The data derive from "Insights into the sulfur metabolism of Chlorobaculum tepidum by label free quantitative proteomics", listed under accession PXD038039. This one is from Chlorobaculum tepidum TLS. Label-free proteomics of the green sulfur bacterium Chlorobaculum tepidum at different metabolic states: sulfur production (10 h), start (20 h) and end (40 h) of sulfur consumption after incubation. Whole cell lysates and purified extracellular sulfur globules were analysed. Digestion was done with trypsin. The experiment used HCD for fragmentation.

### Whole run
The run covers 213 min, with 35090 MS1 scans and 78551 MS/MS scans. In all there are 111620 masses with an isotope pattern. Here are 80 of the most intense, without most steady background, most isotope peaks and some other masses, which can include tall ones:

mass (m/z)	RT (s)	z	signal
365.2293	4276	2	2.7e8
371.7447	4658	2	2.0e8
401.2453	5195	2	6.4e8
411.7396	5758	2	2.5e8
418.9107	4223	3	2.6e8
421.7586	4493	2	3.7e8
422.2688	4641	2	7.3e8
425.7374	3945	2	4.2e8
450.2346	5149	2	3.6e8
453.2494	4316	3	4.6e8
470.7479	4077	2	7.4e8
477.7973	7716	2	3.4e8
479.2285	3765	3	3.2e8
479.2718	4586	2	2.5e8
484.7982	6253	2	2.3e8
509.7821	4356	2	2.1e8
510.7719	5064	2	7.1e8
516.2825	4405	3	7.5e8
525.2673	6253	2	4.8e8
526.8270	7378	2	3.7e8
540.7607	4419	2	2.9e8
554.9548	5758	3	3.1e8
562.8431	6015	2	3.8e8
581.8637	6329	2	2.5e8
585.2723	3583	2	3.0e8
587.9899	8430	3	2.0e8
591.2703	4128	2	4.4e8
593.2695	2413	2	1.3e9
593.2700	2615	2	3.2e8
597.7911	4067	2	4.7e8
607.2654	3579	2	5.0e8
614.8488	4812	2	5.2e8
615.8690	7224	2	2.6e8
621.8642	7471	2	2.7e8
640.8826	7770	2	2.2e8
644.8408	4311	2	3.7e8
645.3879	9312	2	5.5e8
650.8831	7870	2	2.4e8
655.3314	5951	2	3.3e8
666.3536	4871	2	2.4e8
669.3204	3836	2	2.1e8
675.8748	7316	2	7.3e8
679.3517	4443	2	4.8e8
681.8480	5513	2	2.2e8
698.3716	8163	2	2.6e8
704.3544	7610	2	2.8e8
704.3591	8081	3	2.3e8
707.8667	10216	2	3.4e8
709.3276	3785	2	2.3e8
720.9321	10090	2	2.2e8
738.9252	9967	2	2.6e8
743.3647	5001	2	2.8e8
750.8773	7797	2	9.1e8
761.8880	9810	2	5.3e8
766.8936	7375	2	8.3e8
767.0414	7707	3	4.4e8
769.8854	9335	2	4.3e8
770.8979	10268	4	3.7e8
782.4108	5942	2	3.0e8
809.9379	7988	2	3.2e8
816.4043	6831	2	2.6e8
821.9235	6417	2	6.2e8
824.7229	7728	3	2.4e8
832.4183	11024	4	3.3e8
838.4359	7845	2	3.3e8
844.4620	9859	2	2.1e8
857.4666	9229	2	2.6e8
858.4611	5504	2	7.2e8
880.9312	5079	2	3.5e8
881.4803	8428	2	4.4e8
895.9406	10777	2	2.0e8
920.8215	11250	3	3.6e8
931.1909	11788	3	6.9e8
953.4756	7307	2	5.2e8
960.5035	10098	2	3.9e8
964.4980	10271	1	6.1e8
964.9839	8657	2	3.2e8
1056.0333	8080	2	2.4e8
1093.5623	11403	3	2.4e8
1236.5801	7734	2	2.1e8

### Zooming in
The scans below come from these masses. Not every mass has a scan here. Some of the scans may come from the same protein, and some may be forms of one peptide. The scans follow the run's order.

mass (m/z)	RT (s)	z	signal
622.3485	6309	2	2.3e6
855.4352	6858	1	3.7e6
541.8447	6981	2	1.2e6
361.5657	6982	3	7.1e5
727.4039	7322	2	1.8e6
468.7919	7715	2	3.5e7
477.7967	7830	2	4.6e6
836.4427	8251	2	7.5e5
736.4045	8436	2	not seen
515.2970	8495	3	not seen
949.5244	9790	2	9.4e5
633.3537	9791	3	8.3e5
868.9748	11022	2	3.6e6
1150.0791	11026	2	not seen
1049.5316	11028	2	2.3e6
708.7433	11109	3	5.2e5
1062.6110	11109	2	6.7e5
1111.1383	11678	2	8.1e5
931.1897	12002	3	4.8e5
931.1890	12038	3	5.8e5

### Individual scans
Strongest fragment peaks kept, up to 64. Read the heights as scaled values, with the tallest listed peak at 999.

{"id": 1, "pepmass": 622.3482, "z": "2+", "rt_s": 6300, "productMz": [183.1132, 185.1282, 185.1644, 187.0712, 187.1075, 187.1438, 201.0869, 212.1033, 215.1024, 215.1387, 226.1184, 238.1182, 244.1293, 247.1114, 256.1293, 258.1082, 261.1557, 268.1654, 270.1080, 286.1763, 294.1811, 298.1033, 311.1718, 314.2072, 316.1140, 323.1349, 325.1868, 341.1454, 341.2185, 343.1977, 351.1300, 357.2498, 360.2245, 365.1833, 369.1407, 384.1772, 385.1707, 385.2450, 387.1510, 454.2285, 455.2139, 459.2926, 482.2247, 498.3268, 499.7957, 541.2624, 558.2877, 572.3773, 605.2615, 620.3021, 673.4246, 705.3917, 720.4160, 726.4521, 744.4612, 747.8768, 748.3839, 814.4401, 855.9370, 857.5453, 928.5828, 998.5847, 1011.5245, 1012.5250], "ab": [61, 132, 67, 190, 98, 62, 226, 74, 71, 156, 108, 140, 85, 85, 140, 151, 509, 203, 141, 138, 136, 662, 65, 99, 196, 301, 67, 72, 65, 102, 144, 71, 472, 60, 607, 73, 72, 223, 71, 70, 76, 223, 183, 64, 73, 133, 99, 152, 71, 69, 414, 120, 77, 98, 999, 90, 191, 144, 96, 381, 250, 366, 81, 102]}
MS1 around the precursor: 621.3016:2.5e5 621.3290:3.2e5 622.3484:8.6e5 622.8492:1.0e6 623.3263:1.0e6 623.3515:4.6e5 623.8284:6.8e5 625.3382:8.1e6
Leading candidate: EGEALATLVVNK
Probability: 0.99
Matched peaks:
- int AL, 185.1282
- b2+, 187.0712
- int TL-CO, 187.1438
- int EA, 201.0869
- int TL, 215.1387
- y2-NH3+, 244.1293
- int GEA, 258.1082
- y2+, 261.1557
- int LAT-H2O, 268.1654
- int LAT, 286.1763
- b3-H2O+, 298.1033
- int TLV, 314.2072
- b3+, 316.1140
- y3-NH3+, 343.1977
- y3+, 360.2245
- b4-H2O+, 369.1407
- int ATLV, 385.2450
- b4+, 387.1510
- y4+, 459.2926
- b5-H2O+, 482.2247
- y5+, 572.3773
- y6+, 673.4246
- y7-H2O+, 726.4521
- y7+, 744.4612
- y8+, 857.5453
- y9+, 928.5828

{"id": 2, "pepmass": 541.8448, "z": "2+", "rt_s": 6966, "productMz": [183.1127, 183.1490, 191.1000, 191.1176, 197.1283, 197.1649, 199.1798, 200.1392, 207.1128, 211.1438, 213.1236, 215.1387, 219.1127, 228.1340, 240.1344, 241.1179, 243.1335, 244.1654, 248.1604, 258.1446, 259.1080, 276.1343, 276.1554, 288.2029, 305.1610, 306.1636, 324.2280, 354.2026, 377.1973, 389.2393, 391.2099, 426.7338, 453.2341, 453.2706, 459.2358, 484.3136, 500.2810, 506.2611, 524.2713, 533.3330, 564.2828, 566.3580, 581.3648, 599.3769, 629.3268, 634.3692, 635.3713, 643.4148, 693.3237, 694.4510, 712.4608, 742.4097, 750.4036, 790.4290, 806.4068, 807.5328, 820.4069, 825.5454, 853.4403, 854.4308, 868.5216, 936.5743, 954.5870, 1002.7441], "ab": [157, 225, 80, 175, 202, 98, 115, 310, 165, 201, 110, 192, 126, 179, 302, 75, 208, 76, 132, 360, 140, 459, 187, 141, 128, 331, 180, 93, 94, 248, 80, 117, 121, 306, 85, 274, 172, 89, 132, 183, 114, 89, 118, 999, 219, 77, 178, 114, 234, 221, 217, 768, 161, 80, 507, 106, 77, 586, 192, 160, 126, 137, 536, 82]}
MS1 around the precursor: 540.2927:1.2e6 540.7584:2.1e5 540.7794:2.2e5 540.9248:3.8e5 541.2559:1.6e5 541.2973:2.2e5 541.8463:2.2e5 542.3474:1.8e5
Leading candidate: KELLPILEK
Probability: 0.99
Matched peaks:
- b2-H2O+, 240.1344
- b2-NH3+, 241.1179
- b2+, 258.1446
- y2+, 276.1554
- int LLP, 324.2280
- b3-NH3+, 354.2026
- y3+, 389.2393
- int ELLP, 453.2706
- b4+, 484.3136
- prec-NH3++, 533.3330
- b5+, 581.3648
- y5+, 599.3769
- b6+, 694.4510
- y6+, 712.4608
- b7+, 807.5328
- y7+, 825.5454
- b8+, 936.5743
- y8+, 954.5870

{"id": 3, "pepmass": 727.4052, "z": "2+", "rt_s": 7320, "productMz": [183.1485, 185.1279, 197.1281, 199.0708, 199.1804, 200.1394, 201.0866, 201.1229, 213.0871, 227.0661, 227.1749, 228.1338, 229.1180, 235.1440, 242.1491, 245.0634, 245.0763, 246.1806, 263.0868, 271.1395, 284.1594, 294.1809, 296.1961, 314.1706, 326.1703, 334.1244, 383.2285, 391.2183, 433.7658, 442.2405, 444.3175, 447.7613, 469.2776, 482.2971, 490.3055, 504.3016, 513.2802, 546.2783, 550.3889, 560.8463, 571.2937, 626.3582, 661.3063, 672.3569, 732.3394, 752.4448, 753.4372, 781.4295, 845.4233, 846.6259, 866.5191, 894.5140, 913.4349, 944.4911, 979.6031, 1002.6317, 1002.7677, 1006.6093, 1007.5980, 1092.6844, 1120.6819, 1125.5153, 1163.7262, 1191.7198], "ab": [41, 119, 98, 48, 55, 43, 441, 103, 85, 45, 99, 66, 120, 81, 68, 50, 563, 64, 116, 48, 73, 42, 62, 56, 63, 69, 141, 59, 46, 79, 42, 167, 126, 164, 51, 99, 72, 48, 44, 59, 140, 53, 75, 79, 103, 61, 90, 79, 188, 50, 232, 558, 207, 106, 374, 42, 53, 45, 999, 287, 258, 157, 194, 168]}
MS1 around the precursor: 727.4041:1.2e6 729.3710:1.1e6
Leading candidate: AAQSGRPLLIIAED
Probability: 0.99
Matched peaks:
- int IA, 185.1279
- int LL-CO, 199.1804
- int AE, 201.0866
- int LL, 227.1749
- y2-H2O+, 245.0763
- y2+, 263.0868
- b3+, 271.1395
- int IAE, 314.1706
- y3+, 334.1244
- b8++, 391.2183
- b9++, 447.7613
- b10++, 504.3016
- b11++, 560.8463
- b6+, 571.2937
- a8+, 753.4372
- b8+, 781.4295
- a9+, 866.5191
- b9+, 894.5140
- a10+, 979.6031
- b10+, 1007.5980
- a11+, 1092.6844
- b11+, 1120.6819
- a12+, 1163.7262
- b12+, 1191.7198

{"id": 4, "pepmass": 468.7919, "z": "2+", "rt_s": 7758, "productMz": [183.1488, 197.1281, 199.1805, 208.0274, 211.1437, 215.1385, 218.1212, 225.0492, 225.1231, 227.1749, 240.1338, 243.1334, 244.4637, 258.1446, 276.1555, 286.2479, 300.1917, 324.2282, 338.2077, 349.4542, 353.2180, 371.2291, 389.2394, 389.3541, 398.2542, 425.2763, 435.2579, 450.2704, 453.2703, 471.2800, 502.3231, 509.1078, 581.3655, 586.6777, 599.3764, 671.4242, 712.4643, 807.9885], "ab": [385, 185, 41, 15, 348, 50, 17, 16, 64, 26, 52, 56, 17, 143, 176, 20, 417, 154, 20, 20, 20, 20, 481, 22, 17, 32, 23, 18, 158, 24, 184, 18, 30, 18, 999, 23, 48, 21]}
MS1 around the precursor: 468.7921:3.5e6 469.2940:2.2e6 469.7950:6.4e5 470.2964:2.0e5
Compared with scan 2, the neutral mass is about 146.11 Da lighter. Recurring here: scan 2's y2+, y3+, y5+ and y6+. Moved by the same mass: that scan's b4+ to 338.2077 (b3+ here), b5+ to 435.2579 (b4+ here).
Leading candidate: [-18.0106]-ELLPILEK
Probability: 0.75
Matched peaks:
- int LP-CO, 183.1488
- a2+, 197.1281
- int LL-CO, 199.1805
- int LP, 211.1437
- int LE-CO, 215.1385
- b2+, 225.1231
- int LL, 227.1749
- int LE, 243.1334
- y2-H2O+, 258.1446
- y2+, 276.1555
- y5++, 300.1917
- int LLP, 324.2282
- b3+, 338.2077
- y3-H2O+, 371.2291
- y3+, 389.2394
- b4+, 435.2579
- int PILE, 453.2703
- y4+, 502.3231
- y5-H2O+, 581.3655
- y5+, 599.3764
- y6+, 712.4643

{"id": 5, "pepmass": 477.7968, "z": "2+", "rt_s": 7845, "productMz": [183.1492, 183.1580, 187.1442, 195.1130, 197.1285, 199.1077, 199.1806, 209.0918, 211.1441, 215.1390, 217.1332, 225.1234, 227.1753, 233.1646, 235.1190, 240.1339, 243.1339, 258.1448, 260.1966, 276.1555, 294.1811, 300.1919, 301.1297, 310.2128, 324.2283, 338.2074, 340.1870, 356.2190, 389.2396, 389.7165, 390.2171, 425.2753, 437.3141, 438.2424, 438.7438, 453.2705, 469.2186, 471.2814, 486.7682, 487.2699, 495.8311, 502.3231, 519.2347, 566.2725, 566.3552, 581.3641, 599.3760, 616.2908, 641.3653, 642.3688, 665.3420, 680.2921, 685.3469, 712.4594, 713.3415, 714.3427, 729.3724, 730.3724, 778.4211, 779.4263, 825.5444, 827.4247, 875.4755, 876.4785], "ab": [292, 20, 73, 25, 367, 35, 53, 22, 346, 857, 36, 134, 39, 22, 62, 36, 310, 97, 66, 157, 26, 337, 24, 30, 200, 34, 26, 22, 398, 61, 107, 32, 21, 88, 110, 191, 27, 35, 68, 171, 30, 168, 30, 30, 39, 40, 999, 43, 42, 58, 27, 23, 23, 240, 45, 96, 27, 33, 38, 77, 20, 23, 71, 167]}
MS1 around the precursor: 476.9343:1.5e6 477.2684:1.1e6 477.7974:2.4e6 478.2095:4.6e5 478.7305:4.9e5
Compared with scan 2, this peptide measures about 128.10 Da lighter. Recurring here: that scan's y2+, y3+, y5+, y6+ and y7+. Moved by the same mass: that scan's b4+ to 356.2190 (b3+ here), b5+ to 453.2705 (b4+ here), b6+ to 566.3552 (b5+ here).
Leading candidate: ELLPILEK
Probability: 0.99
Matched peaks:
- int LP-CO, 183.1492
- int LL-CO, 199.1806
- int LP, 211.1441
- a2+, 215.1390
- b2-H2O+, 225.1234
- int LL, 227.1753
- b2+, 243.1339
- y2-H2O+, 258.1448
- y2+, 276.1555
- y5++, 300.1919
- int LLP, 324.2283
- b3-H2O+, 338.2074
- b3+, 356.2190
- y3+, 389.2396
- a4+, 425.2753
- int LLPI, 437.3141
- b4+, 453.2705
- y4+, 502.3231
- b5+, 566.3552
- y5-H2O+, 581.3641
- y5+, 599.3760
- y6+, 712.4594
- y7+, 825.5444

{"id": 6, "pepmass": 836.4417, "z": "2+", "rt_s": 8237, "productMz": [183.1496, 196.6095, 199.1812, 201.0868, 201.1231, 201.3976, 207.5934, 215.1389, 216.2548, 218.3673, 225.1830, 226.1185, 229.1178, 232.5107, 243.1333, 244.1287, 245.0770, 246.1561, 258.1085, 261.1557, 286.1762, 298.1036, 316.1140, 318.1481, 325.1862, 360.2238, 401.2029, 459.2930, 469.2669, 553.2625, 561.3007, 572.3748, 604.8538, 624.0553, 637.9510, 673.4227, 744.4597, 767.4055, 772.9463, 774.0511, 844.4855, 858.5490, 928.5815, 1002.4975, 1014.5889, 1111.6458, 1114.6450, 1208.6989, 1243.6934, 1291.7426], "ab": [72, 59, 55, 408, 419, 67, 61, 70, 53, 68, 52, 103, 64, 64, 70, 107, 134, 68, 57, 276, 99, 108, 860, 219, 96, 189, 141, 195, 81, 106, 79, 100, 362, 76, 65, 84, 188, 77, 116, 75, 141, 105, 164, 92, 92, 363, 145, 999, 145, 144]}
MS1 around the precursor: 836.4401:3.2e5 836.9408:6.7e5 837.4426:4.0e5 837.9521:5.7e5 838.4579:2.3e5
Against scan 1, this peptide measures about 428.19 Da heavier. Recurring here: scan 1's y2+, y3+, y4+, y5+, y6+, y7+ and y9+.
Leading candidate: AEDIEGEALATLVVNK
Probability: 0.99
Matched peaks:
- b2+, 201.0868
- y2-NH3+, 244.1287
- int GEA, 258.1085
- y2+, 261.1557
- int LAT, 286.1762
- b3-H2O+, 298.1036
- b3+, 316.1140
- y3+, 360.2238
- y4+, 459.2930
- y5+, 572.3748
- y6+, 673.4227
- y7+, 744.4597
- y9+, 928.5815
- y11+, 1114.6450
- y12+, 1243.6934

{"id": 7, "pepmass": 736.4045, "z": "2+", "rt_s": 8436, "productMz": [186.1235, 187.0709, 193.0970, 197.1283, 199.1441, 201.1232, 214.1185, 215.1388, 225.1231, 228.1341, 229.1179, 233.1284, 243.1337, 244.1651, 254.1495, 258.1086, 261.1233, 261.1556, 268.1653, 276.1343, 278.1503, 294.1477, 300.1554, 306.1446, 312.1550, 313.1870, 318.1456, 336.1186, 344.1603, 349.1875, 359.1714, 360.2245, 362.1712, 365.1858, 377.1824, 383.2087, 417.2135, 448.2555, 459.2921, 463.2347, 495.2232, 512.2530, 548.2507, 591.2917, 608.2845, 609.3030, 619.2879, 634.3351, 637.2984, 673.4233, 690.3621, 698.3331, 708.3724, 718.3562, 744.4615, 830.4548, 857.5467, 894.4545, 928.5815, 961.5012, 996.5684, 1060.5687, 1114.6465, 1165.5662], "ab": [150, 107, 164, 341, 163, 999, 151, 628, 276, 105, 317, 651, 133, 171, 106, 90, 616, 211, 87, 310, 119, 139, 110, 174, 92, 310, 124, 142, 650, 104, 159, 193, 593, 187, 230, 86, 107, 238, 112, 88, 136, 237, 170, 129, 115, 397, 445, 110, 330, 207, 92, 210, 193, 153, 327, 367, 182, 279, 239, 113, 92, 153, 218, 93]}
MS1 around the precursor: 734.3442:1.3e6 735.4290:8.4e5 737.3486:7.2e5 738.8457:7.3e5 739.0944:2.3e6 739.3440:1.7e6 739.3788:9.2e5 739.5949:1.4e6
Against scan 6, this peptide measures about 200.07 Da lighter. Recurring here: scan 6's y2+, y3+, y4+, y6+, y7+, y9+ and y11+.
Leading candidate: DIEGEALATLVVNK
Probability: 0.99
Matched peaks:
- a2+, 201.1232
- b2+, 229.1179
- int GEA, 258.1086
- y2+, 261.1556
- int IEG, 300.1554
- int VVN, 313.1870
- y3+, 360.2245
- y4+, 459.2921
- y6+, 673.4233
- y7+, 744.4615
- y8+, 857.5467
- y9+, 928.5815
- y11+, 1114.6465

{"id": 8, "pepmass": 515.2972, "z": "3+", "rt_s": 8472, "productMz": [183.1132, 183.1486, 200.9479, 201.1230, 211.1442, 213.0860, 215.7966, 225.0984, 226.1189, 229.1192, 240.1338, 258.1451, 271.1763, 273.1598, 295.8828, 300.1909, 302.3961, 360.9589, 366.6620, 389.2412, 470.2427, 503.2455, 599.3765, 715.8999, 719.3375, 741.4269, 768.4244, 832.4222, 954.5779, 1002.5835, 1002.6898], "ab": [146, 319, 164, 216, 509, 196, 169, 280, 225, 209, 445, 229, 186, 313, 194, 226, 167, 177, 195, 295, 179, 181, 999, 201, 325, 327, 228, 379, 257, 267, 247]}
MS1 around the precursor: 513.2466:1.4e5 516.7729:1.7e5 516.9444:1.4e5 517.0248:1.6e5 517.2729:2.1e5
Compared with scan 2, this peptide measures about 461.19 Da heavier. Recurring here: that scan's y3+, y5+ and y8+. Shifted by that mass: scan 2's b2+ to 719.3375 (b6+ here).
Leading candidate: ISNM[+15.9949]KELLPILEK
Probability: 0.99
Matched peaks:
- b2-H2O+, 183.1132
- b2+, 201.1230
- y2-H2O+, 258.1451
- y5++, 300.1909
- y3+, 389.2412
- y5+, 599.3765
- y12++, 715.8999
- b6+, 719.3375
- b7-CH4SO+, 768.4244
- b7+, 832.4222
- y8+, 954.5779

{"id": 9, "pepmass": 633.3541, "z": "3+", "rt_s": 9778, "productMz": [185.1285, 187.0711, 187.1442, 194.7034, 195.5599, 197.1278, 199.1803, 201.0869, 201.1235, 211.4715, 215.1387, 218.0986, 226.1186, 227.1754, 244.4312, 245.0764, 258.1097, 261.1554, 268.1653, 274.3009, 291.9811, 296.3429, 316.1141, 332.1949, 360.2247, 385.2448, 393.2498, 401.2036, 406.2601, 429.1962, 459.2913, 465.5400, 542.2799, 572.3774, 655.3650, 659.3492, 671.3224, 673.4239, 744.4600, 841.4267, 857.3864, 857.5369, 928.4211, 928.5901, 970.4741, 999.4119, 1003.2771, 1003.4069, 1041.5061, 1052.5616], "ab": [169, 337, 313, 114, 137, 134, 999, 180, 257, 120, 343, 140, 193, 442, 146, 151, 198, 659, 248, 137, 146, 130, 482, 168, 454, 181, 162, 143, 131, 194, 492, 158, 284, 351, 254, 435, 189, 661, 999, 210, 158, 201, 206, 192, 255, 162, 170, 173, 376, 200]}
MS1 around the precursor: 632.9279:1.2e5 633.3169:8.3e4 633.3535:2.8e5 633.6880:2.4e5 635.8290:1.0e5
Compared with scan 6, this peptide measures about 226.17 Da heavier. Shared peaks include scan 6's y2+, y3+, y4+, y5+, y6+, y7+ and y9+. Shifted by that mass: that scan's b3+ to 542.2799 (b5+ here).
Leading candidate: IIAEDIEGEALATLVVNK
Probability: 0.99
Matched peaks:
- int IA, 185.1285
- int EG, 187.0711
- int TL-CO, 187.1442
- int TL-H2O, 197.1278
- a2+, 199.1803
- int AE, 201.0869
- int TL, 215.1387
- b2+, 227.1754
- int ED, 245.0764
- int GEA, 258.1097
- y2+, 261.1554
- int AED, 316.1141
- y3+, 360.2247
- int ATLV, 385.2448
- int IAED, 429.1962
- y4+, 459.2913
- b5+, 542.2799
- y5+, 572.3774
- b6+, 655.3650
- y6+, 673.4239
- y7+, 744.4600
- b8+, 841.4267
- y8+, 857.5369
- y9+, 928.5901
- b9+, 970.4741
- b10+, 1041.5061

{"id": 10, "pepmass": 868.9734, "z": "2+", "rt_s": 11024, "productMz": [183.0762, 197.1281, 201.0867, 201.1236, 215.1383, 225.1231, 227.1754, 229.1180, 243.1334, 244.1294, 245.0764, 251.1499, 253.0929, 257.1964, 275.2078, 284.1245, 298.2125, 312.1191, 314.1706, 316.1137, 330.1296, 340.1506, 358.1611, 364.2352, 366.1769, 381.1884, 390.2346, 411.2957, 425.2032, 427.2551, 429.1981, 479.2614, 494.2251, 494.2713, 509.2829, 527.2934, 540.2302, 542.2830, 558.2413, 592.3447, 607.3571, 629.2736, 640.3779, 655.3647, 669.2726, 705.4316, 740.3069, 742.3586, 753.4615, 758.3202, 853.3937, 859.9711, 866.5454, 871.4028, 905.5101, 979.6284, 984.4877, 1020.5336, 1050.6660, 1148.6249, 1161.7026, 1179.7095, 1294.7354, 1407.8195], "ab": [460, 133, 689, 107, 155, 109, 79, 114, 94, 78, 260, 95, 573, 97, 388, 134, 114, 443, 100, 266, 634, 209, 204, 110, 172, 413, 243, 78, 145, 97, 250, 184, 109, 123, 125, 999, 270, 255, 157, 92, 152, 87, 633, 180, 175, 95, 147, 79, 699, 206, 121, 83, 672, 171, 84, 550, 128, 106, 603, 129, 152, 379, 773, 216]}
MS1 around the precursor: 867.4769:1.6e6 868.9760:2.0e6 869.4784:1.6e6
Leading candidate: EAELDEALILIHDKK
Probability: 0.99
Matched peaks:
- b2-H2O+, 183.0762
- b2+, 201.0867
- int LD-CO, 201.1236
- int EL-CO, 215.1383
- int EL-H2O, 225.1231
- int LI, 227.1754
- int LD, 229.1180
- int EL, 243.1334
- int DK, 244.1294
- int DE, 245.0764
- int IH, 251.1499
- int HD, 253.0929
- y2-H2O+, 257.1964
- y2+, 275.2078
- int ALI, 298.2125
- b3-H2O+, 312.1191
- int AEL, 314.1706
- int DEA, 316.1137
- b3+, 330.1296
- int ELD-H2O, 340.1506
- int ELD, 358.1611
- int LIH, 364.2352
- int IHD, 366.1769
- int HDK, 381.1884
- y3+, 390.2346
- int ALIL, 411.2957
- b4-H2O+, 425.2032
- int EALI, 427.2551
- int AELD, 429.1981
- int LIHD, 479.2614
- int IHDK, 494.2713
- y4-H2O+, 509.2829
- y4+, 527.2934
- b5-H2O+, 540.2302
- b5+, 558.2413
- y5+, 640.3779
- b6-H2O+, 669.2726
- b7-H2O+, 740.3069
- y6+, 753.4615
- b7+, 758.3202
- b8-H2O+, 853.3937
- prec-H2O++, 859.9711
- y7+, 866.5454
- b8+, 871.4028
- y8+, 979.6284
- b9+, 984.4877
- y9+, 1050.6660
- y10-H2O+, 1161.7026
- y10+, 1179.7095
- y11+, 1294.7354
- y12+, 1407.8195

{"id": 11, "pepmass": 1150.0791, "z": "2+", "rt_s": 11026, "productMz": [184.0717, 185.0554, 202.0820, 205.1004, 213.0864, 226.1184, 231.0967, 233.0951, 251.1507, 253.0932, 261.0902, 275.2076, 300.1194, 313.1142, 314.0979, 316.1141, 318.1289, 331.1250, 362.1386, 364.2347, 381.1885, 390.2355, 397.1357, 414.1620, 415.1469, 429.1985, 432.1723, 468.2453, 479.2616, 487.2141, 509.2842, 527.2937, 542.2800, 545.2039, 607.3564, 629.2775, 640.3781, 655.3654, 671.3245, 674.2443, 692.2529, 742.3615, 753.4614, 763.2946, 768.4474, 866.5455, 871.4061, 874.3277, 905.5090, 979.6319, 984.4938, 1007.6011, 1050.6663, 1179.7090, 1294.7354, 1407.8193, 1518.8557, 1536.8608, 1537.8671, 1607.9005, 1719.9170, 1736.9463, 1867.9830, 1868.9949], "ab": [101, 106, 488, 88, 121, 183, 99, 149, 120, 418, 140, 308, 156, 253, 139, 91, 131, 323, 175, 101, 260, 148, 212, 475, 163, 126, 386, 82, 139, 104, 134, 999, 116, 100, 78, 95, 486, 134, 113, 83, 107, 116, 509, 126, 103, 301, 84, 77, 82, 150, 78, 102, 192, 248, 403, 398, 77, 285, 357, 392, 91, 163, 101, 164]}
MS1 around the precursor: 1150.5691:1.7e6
Against scan 10, this peptide measures about 562.21 Da heavier. Recurring here: that scan's y5+, y6+, y7+, y8+, y9+, y10+, y11+ and y12+. Shifted by that mass: that scan's b2+ to 763.2946 (b7+ here).
Leading candidate: NSETMEAELDEALILIHDKK
Probability: 0.99
Matched peaks:
- b2-H2O+, 184.0717
- b2-NH3+, 185.0554
- b2+, 202.0820
- int TM-CO, 205.1004
- int ET-H2O, 213.0864
- int ET, 231.0967
- int TM, 233.0951
- int IH, 251.1507
- int HD, 253.0932
- int ME, 261.0902
- y2+, 275.2076
- int SET-H2O, 300.1194
- b3-H2O+, 313.1142
- b3-NH3+, 314.0979
- int DEA, 316.1141
- int SET, 318.1289
- b3+, 331.1250
- int ETM, 362.1386
- int LIH, 364.2347
- int HDK, 381.1885
- y3+, 390.2355
- b4-H2O+, 414.1620
- b4-NH3+, 415.1469
- int AELD, 429.1985
- b4+, 432.1723
- int LIHD, 479.2616
- y4-H2O+, 509.2842
- y4+, 527.2937
- b5-H2O+, 545.2039
- y5+, 640.3781
- b6-H2O+, 674.2443
- b6+, 692.2529
- y6+, 753.4614
- b7+, 763.2946
- y7+, 866.5455
- b8-H2O+, 874.3277
- y8+, 979.6319
- y9+, 1050.6663
- y10+, 1179.7090
- y11+, 1294.7354
- y12+, 1407.8193
- y13-H2O+, 1518.8557
- y13+, 1536.8608
- y13+ isotope, 1537.8671
- y14+, 1607.9005
- y15-NH3+, 1719.9170
- y15+, 1736.9463
- y16+, 1867.9830
- y16+ isotope, 1868.9949

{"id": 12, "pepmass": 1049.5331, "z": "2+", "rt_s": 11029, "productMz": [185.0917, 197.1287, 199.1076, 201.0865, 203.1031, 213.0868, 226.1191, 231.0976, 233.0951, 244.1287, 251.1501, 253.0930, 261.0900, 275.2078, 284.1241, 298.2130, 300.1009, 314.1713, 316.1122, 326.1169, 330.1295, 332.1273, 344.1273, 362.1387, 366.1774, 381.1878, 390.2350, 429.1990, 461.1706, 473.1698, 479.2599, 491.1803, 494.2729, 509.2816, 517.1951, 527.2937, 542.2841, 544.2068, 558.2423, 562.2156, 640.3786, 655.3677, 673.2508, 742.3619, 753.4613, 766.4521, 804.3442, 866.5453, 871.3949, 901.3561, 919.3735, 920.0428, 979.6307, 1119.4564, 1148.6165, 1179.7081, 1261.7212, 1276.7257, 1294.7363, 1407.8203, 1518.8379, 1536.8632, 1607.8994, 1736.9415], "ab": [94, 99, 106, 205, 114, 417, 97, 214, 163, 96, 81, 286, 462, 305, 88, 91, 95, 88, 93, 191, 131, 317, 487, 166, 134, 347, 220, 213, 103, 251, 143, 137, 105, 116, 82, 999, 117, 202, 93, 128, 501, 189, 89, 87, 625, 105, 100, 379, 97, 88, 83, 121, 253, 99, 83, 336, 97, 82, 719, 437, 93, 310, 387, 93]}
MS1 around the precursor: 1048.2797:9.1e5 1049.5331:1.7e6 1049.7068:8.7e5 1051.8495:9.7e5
Against scan 11, this peptide measures about 201.09 Da lighter. The peaks in common include that scan's y7+, y8+, y10+, y11+, y12+, y13+, y14+ and y15+. Shifted by that mass: scan 11's b7+ to 562.2156 (b5+ here).
Leading candidate: ETMEAELDEALILIHDKK
Probability: 0.90
Matched peaks:
- int EA, 201.0865
- a2+, 203.1031
- b2-H2O+, 213.0868
- b2+, 231.0976
- int TM, 233.0951
- int DK, 244.1287
- int IH, 251.1501
- int HD, 253.0930
- int ME, 261.0900
- y2+, 275.2078
- int ALI, 298.2130
- int AEL, 314.1713
- int DEA, 316.1122
- int EAE, 330.1295
- int MEA, 332.1273
- b3-H2O+, 344.1273
- b3+, 362.1387
- int IHD, 366.1774
- int HDK, 381.1878
- y3+, 390.2350
- int AELD, 429.1990
- int MEAE, 461.1706
- b4-H2O+, 473.1698
- int LIHD, 479.2599
- b4+, 491.1803
- int IHDK, 494.2729
- y4-H2O+, 509.2816
- y4+, 527.2937
- b5-H2O+, 544.2068
- b5+, 562.2156
- y5+, 640.3786
- b6-H2O+, 673.2508
- y6+, 753.4613
- b7+, 804.3442
- y7+, 866.5453
- b8-H2O+, 901.3561
- b8+, 919.3735
- y8+, 979.6307
- b10+, 1119.4564
- y10+, 1179.7081
- y11-H2O+, 1276.7257
- y11+, 1294.7363
- y12+, 1407.8203
- y13+, 1536.8632
- y14+, 1607.8994
- y15+, 1736.9415

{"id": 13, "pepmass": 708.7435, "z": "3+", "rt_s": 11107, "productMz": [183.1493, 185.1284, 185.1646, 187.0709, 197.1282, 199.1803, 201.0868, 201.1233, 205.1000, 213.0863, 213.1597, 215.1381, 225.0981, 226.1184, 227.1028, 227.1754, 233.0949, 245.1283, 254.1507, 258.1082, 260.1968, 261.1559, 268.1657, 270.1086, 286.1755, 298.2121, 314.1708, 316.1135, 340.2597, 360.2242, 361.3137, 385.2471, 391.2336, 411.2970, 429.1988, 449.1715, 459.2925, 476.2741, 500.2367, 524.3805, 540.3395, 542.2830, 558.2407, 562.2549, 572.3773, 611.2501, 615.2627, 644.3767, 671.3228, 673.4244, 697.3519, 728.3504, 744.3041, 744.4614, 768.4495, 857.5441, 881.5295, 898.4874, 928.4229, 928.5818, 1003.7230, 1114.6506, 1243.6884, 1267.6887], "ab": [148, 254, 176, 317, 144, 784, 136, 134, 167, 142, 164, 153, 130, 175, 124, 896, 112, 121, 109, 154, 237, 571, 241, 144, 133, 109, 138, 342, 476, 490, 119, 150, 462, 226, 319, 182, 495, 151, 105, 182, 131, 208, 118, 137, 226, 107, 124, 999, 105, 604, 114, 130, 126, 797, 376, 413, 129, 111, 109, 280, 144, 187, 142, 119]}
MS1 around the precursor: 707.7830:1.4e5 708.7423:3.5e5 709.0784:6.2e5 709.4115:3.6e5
Against scan 9, the neutral mass is about 226.17 Da heavier. Recurring here: that scan's y2+, y3+, y4+, y5+, y6+, y7+, y8+ and y9+. Moved by the same mass: that scan's b5+ to 768.4495 (b7+ here), b6+ to 881.5295 (b8+ here), b10+ to 1267.6887 (b12+ here).
Leading candidate: LLIIAEDIEGEALATLVVNK
Probability: 0.99
Matched peaks:
- int IA, 185.1284
- int LV-CO, 185.1646
- int EG, 187.0709
- int TL-H2O, 197.1282
- a2+, 199.1803
- int AE, 201.0868
- int LV, 213.1597
- int TL, 215.1381
- b2+, 227.1754
- int GEA, 258.1082
- y2+, 261.1559
- int LAT-H2O, 268.1657
- int LAT, 286.1755
- int IIA, 298.2121
- int IAE, 314.1708
- int AED, 316.1135
- b3+, 340.2597
- y3+, 360.2242
- int ATLV, 385.2471
- int LIIA, 411.2970
- int IAED, 429.1988
- y4+, 459.2925
- b5+, 524.3805
- y5+, 572.3773
- y6+, 673.4244
- y7+, 744.4614
- b7+, 768.4495
- y8+, 857.5441
- b8+, 881.5295
- y9+, 928.5818
- y11+, 1114.6506
- y12+, 1243.6884
- b12+, 1267.6887

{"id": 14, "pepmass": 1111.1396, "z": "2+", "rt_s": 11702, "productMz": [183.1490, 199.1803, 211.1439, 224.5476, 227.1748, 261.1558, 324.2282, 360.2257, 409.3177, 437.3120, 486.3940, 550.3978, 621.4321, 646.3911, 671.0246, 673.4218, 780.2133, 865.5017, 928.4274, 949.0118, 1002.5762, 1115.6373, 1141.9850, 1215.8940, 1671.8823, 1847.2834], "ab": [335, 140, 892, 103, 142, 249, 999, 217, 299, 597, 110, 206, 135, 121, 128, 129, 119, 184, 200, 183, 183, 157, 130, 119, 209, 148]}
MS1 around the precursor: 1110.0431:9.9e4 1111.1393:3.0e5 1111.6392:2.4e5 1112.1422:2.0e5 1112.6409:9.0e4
Relative to scan 13, the neutral mass is about 97.06 Da heavier. Shared peaks include scan 13's y2+, y3+ and y6+. Shifted by that mass: scan 13's b2+ to 324.2282 (b3+ here), b3+ to 437.3120 (b4+ here), b5+ to 621.4321 (b6+ here), b7+ to 865.5017 (b8+ here).
Leading candidate: PLLIIAEDIEGEALATLVVNK
Probability: 0.90
Matched peaks:
- a2+, 183.1490
- int LL-CO, 199.1803
- b2+, 211.1439
- int LL, 227.1748
- y2+, 261.1558
- b3+, 324.2282
- y3+, 360.2257
- a4+, 409.3177
- b4+, 437.3120
- b5+, 550.3978
- b6+, 621.4321
- y6+, 673.4218
- b8+, 865.5017
- y16+, 1671.8823

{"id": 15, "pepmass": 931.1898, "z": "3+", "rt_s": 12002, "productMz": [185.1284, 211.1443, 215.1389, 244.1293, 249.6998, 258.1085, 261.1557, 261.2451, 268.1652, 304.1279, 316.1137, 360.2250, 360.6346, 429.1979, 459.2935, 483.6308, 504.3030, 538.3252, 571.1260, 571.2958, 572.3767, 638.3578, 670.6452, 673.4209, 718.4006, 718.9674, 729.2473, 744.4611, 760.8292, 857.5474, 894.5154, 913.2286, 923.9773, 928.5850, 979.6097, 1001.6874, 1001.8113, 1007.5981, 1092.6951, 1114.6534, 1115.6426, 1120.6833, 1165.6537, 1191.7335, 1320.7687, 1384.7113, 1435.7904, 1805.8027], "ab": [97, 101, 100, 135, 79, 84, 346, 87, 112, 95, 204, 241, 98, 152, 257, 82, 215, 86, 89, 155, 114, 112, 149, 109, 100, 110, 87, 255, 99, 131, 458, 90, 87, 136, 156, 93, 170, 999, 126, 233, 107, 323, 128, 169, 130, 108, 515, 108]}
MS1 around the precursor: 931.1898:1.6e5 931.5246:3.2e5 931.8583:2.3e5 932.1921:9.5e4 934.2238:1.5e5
Relative to scan 14, this peptide measures about 570.28 Da heavier. Shared peaks include scan 14's y2+, y3+ and y6+. Shifted by that mass: that scan's b3+ to 894.5154 (b9+ here), b4+ to 1007.5981 (b10+ here), b5+ to 1120.6833 (b11+ here), b8+ to 1435.7904 (b14+ here).
Leading candidate: AAQSGRPLLIIAEDIEGEALATLVVNK
Probability: 0.99
Matched peaks:
- int IA, 185.1284
- int PL, 211.1443
- int TL, 215.1389
- y2-NH3+, 244.1293
- int GEA, 258.1085
- y2+, 261.1557
- int AED, 316.1137
- y3+, 360.2250
- int IAED, 429.1979
- y4+, 459.2935
- b10++, 504.3030
- b6+, 571.2958
- y5+, 572.3767
- y6+, 673.4209
- b14++, 718.4006
- y7+, 744.4611
- y8+, 857.5474
- b9+, 894.5154
- b18-NH3++, 923.9773
- y9+, 928.5850
- a10+, 979.6097
- b10+, 1007.5981
- a11+, 1092.6951
- y11+, 1114.6534
- b11+, 1120.6833
- b13+, 1320.7687
- b14+, 1435.7904

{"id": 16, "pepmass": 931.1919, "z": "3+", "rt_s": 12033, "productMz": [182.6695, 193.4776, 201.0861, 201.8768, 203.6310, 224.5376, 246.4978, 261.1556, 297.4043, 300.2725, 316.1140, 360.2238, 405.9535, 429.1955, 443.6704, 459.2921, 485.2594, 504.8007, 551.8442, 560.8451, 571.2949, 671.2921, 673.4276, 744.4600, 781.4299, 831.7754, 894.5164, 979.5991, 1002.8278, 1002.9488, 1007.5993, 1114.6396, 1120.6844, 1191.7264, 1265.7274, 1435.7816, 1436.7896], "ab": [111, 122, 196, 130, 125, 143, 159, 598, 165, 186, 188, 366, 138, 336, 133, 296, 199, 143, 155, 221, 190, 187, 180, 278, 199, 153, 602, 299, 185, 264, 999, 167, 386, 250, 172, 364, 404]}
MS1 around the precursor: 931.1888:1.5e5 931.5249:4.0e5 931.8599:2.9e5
Same precursor as scan 15. Recurring here: that scan's b11+, b14+, y2+, y3+, y4+, y6+, y7+ and y11+.
Leading candidate: AAQSGRPLLIIAEDIEGEALATLVVNK
Probability: 0.99
Matched peaks:
- int AE, 201.0861
- y2+, 261.1556
- int AED, 316.1140
- y3+, 360.2238
- int IAED, 429.1955
- y4+, 459.2921
- b11-H2O++, 551.8442
- b11++, 560.8451
- b6+, 571.2949
- y6+, 673.4276
- y7+, 744.4600
- b8+, 781.4299
- b9+, 894.5164
- a10+, 979.5991
- b10+, 1007.5993
- y11+, 1114.6396
- b11+, 1120.6844
- b12+, 1191.7264
- b14+, 1435.7816
- b14+ isotope, 1436.7896

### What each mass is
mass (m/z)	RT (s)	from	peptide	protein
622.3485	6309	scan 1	EGEALATLVVNK	groEL
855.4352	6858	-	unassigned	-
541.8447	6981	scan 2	KELLPILEK	groEL
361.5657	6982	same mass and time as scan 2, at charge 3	KELLPILEK	groEL
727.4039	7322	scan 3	AAQSGRPLLIIAED	groEL
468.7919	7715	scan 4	[-18.0106]-ELLPILEK (uncertain)	groEL, if the peptide is right
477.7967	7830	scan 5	ELLPILEK	groEL
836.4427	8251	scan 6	AEDIEGEALATLVVNK	groEL
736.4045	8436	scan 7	DIEGEALATLVVNK	groEL
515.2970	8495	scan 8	ISNM[+15.9949]KELLPILEK	groEL
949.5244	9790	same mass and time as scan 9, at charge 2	IIAEDIEGEALATLVVNK	groEL
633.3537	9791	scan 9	IIAEDIEGEALATLVVNK	groEL
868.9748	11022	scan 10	EAELDEALILIHDKK	groEL
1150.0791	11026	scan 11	NSETMEAELDEALILIHDKK	groEL
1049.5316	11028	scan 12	ETMEAELDEALILIHDKK	groEL
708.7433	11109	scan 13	LLIIAEDIEGEALATLVVNK	groEL
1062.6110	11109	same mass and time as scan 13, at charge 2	LLIIAEDIEGEALATLVVNK	groEL
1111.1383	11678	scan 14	PLLIIAEDIEGEALATLVVNK	groEL
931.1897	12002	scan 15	AAQSGRPLLIIAEDIEGEALATLVVNK	groEL
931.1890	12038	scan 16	AAQSGRPLLIIAEDIEGEALATLVVNK	groEL

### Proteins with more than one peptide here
- Scans 1, 2, 3, 5, 6, 7, 8, 9, 10, 11, 12, 13, 14, 15 and 16: 14 peptides of Chaperonin GroEL (groEL, Q8KF02). These scans cover residues 207-266 of its 545 residues. Scan 4 may belong here too.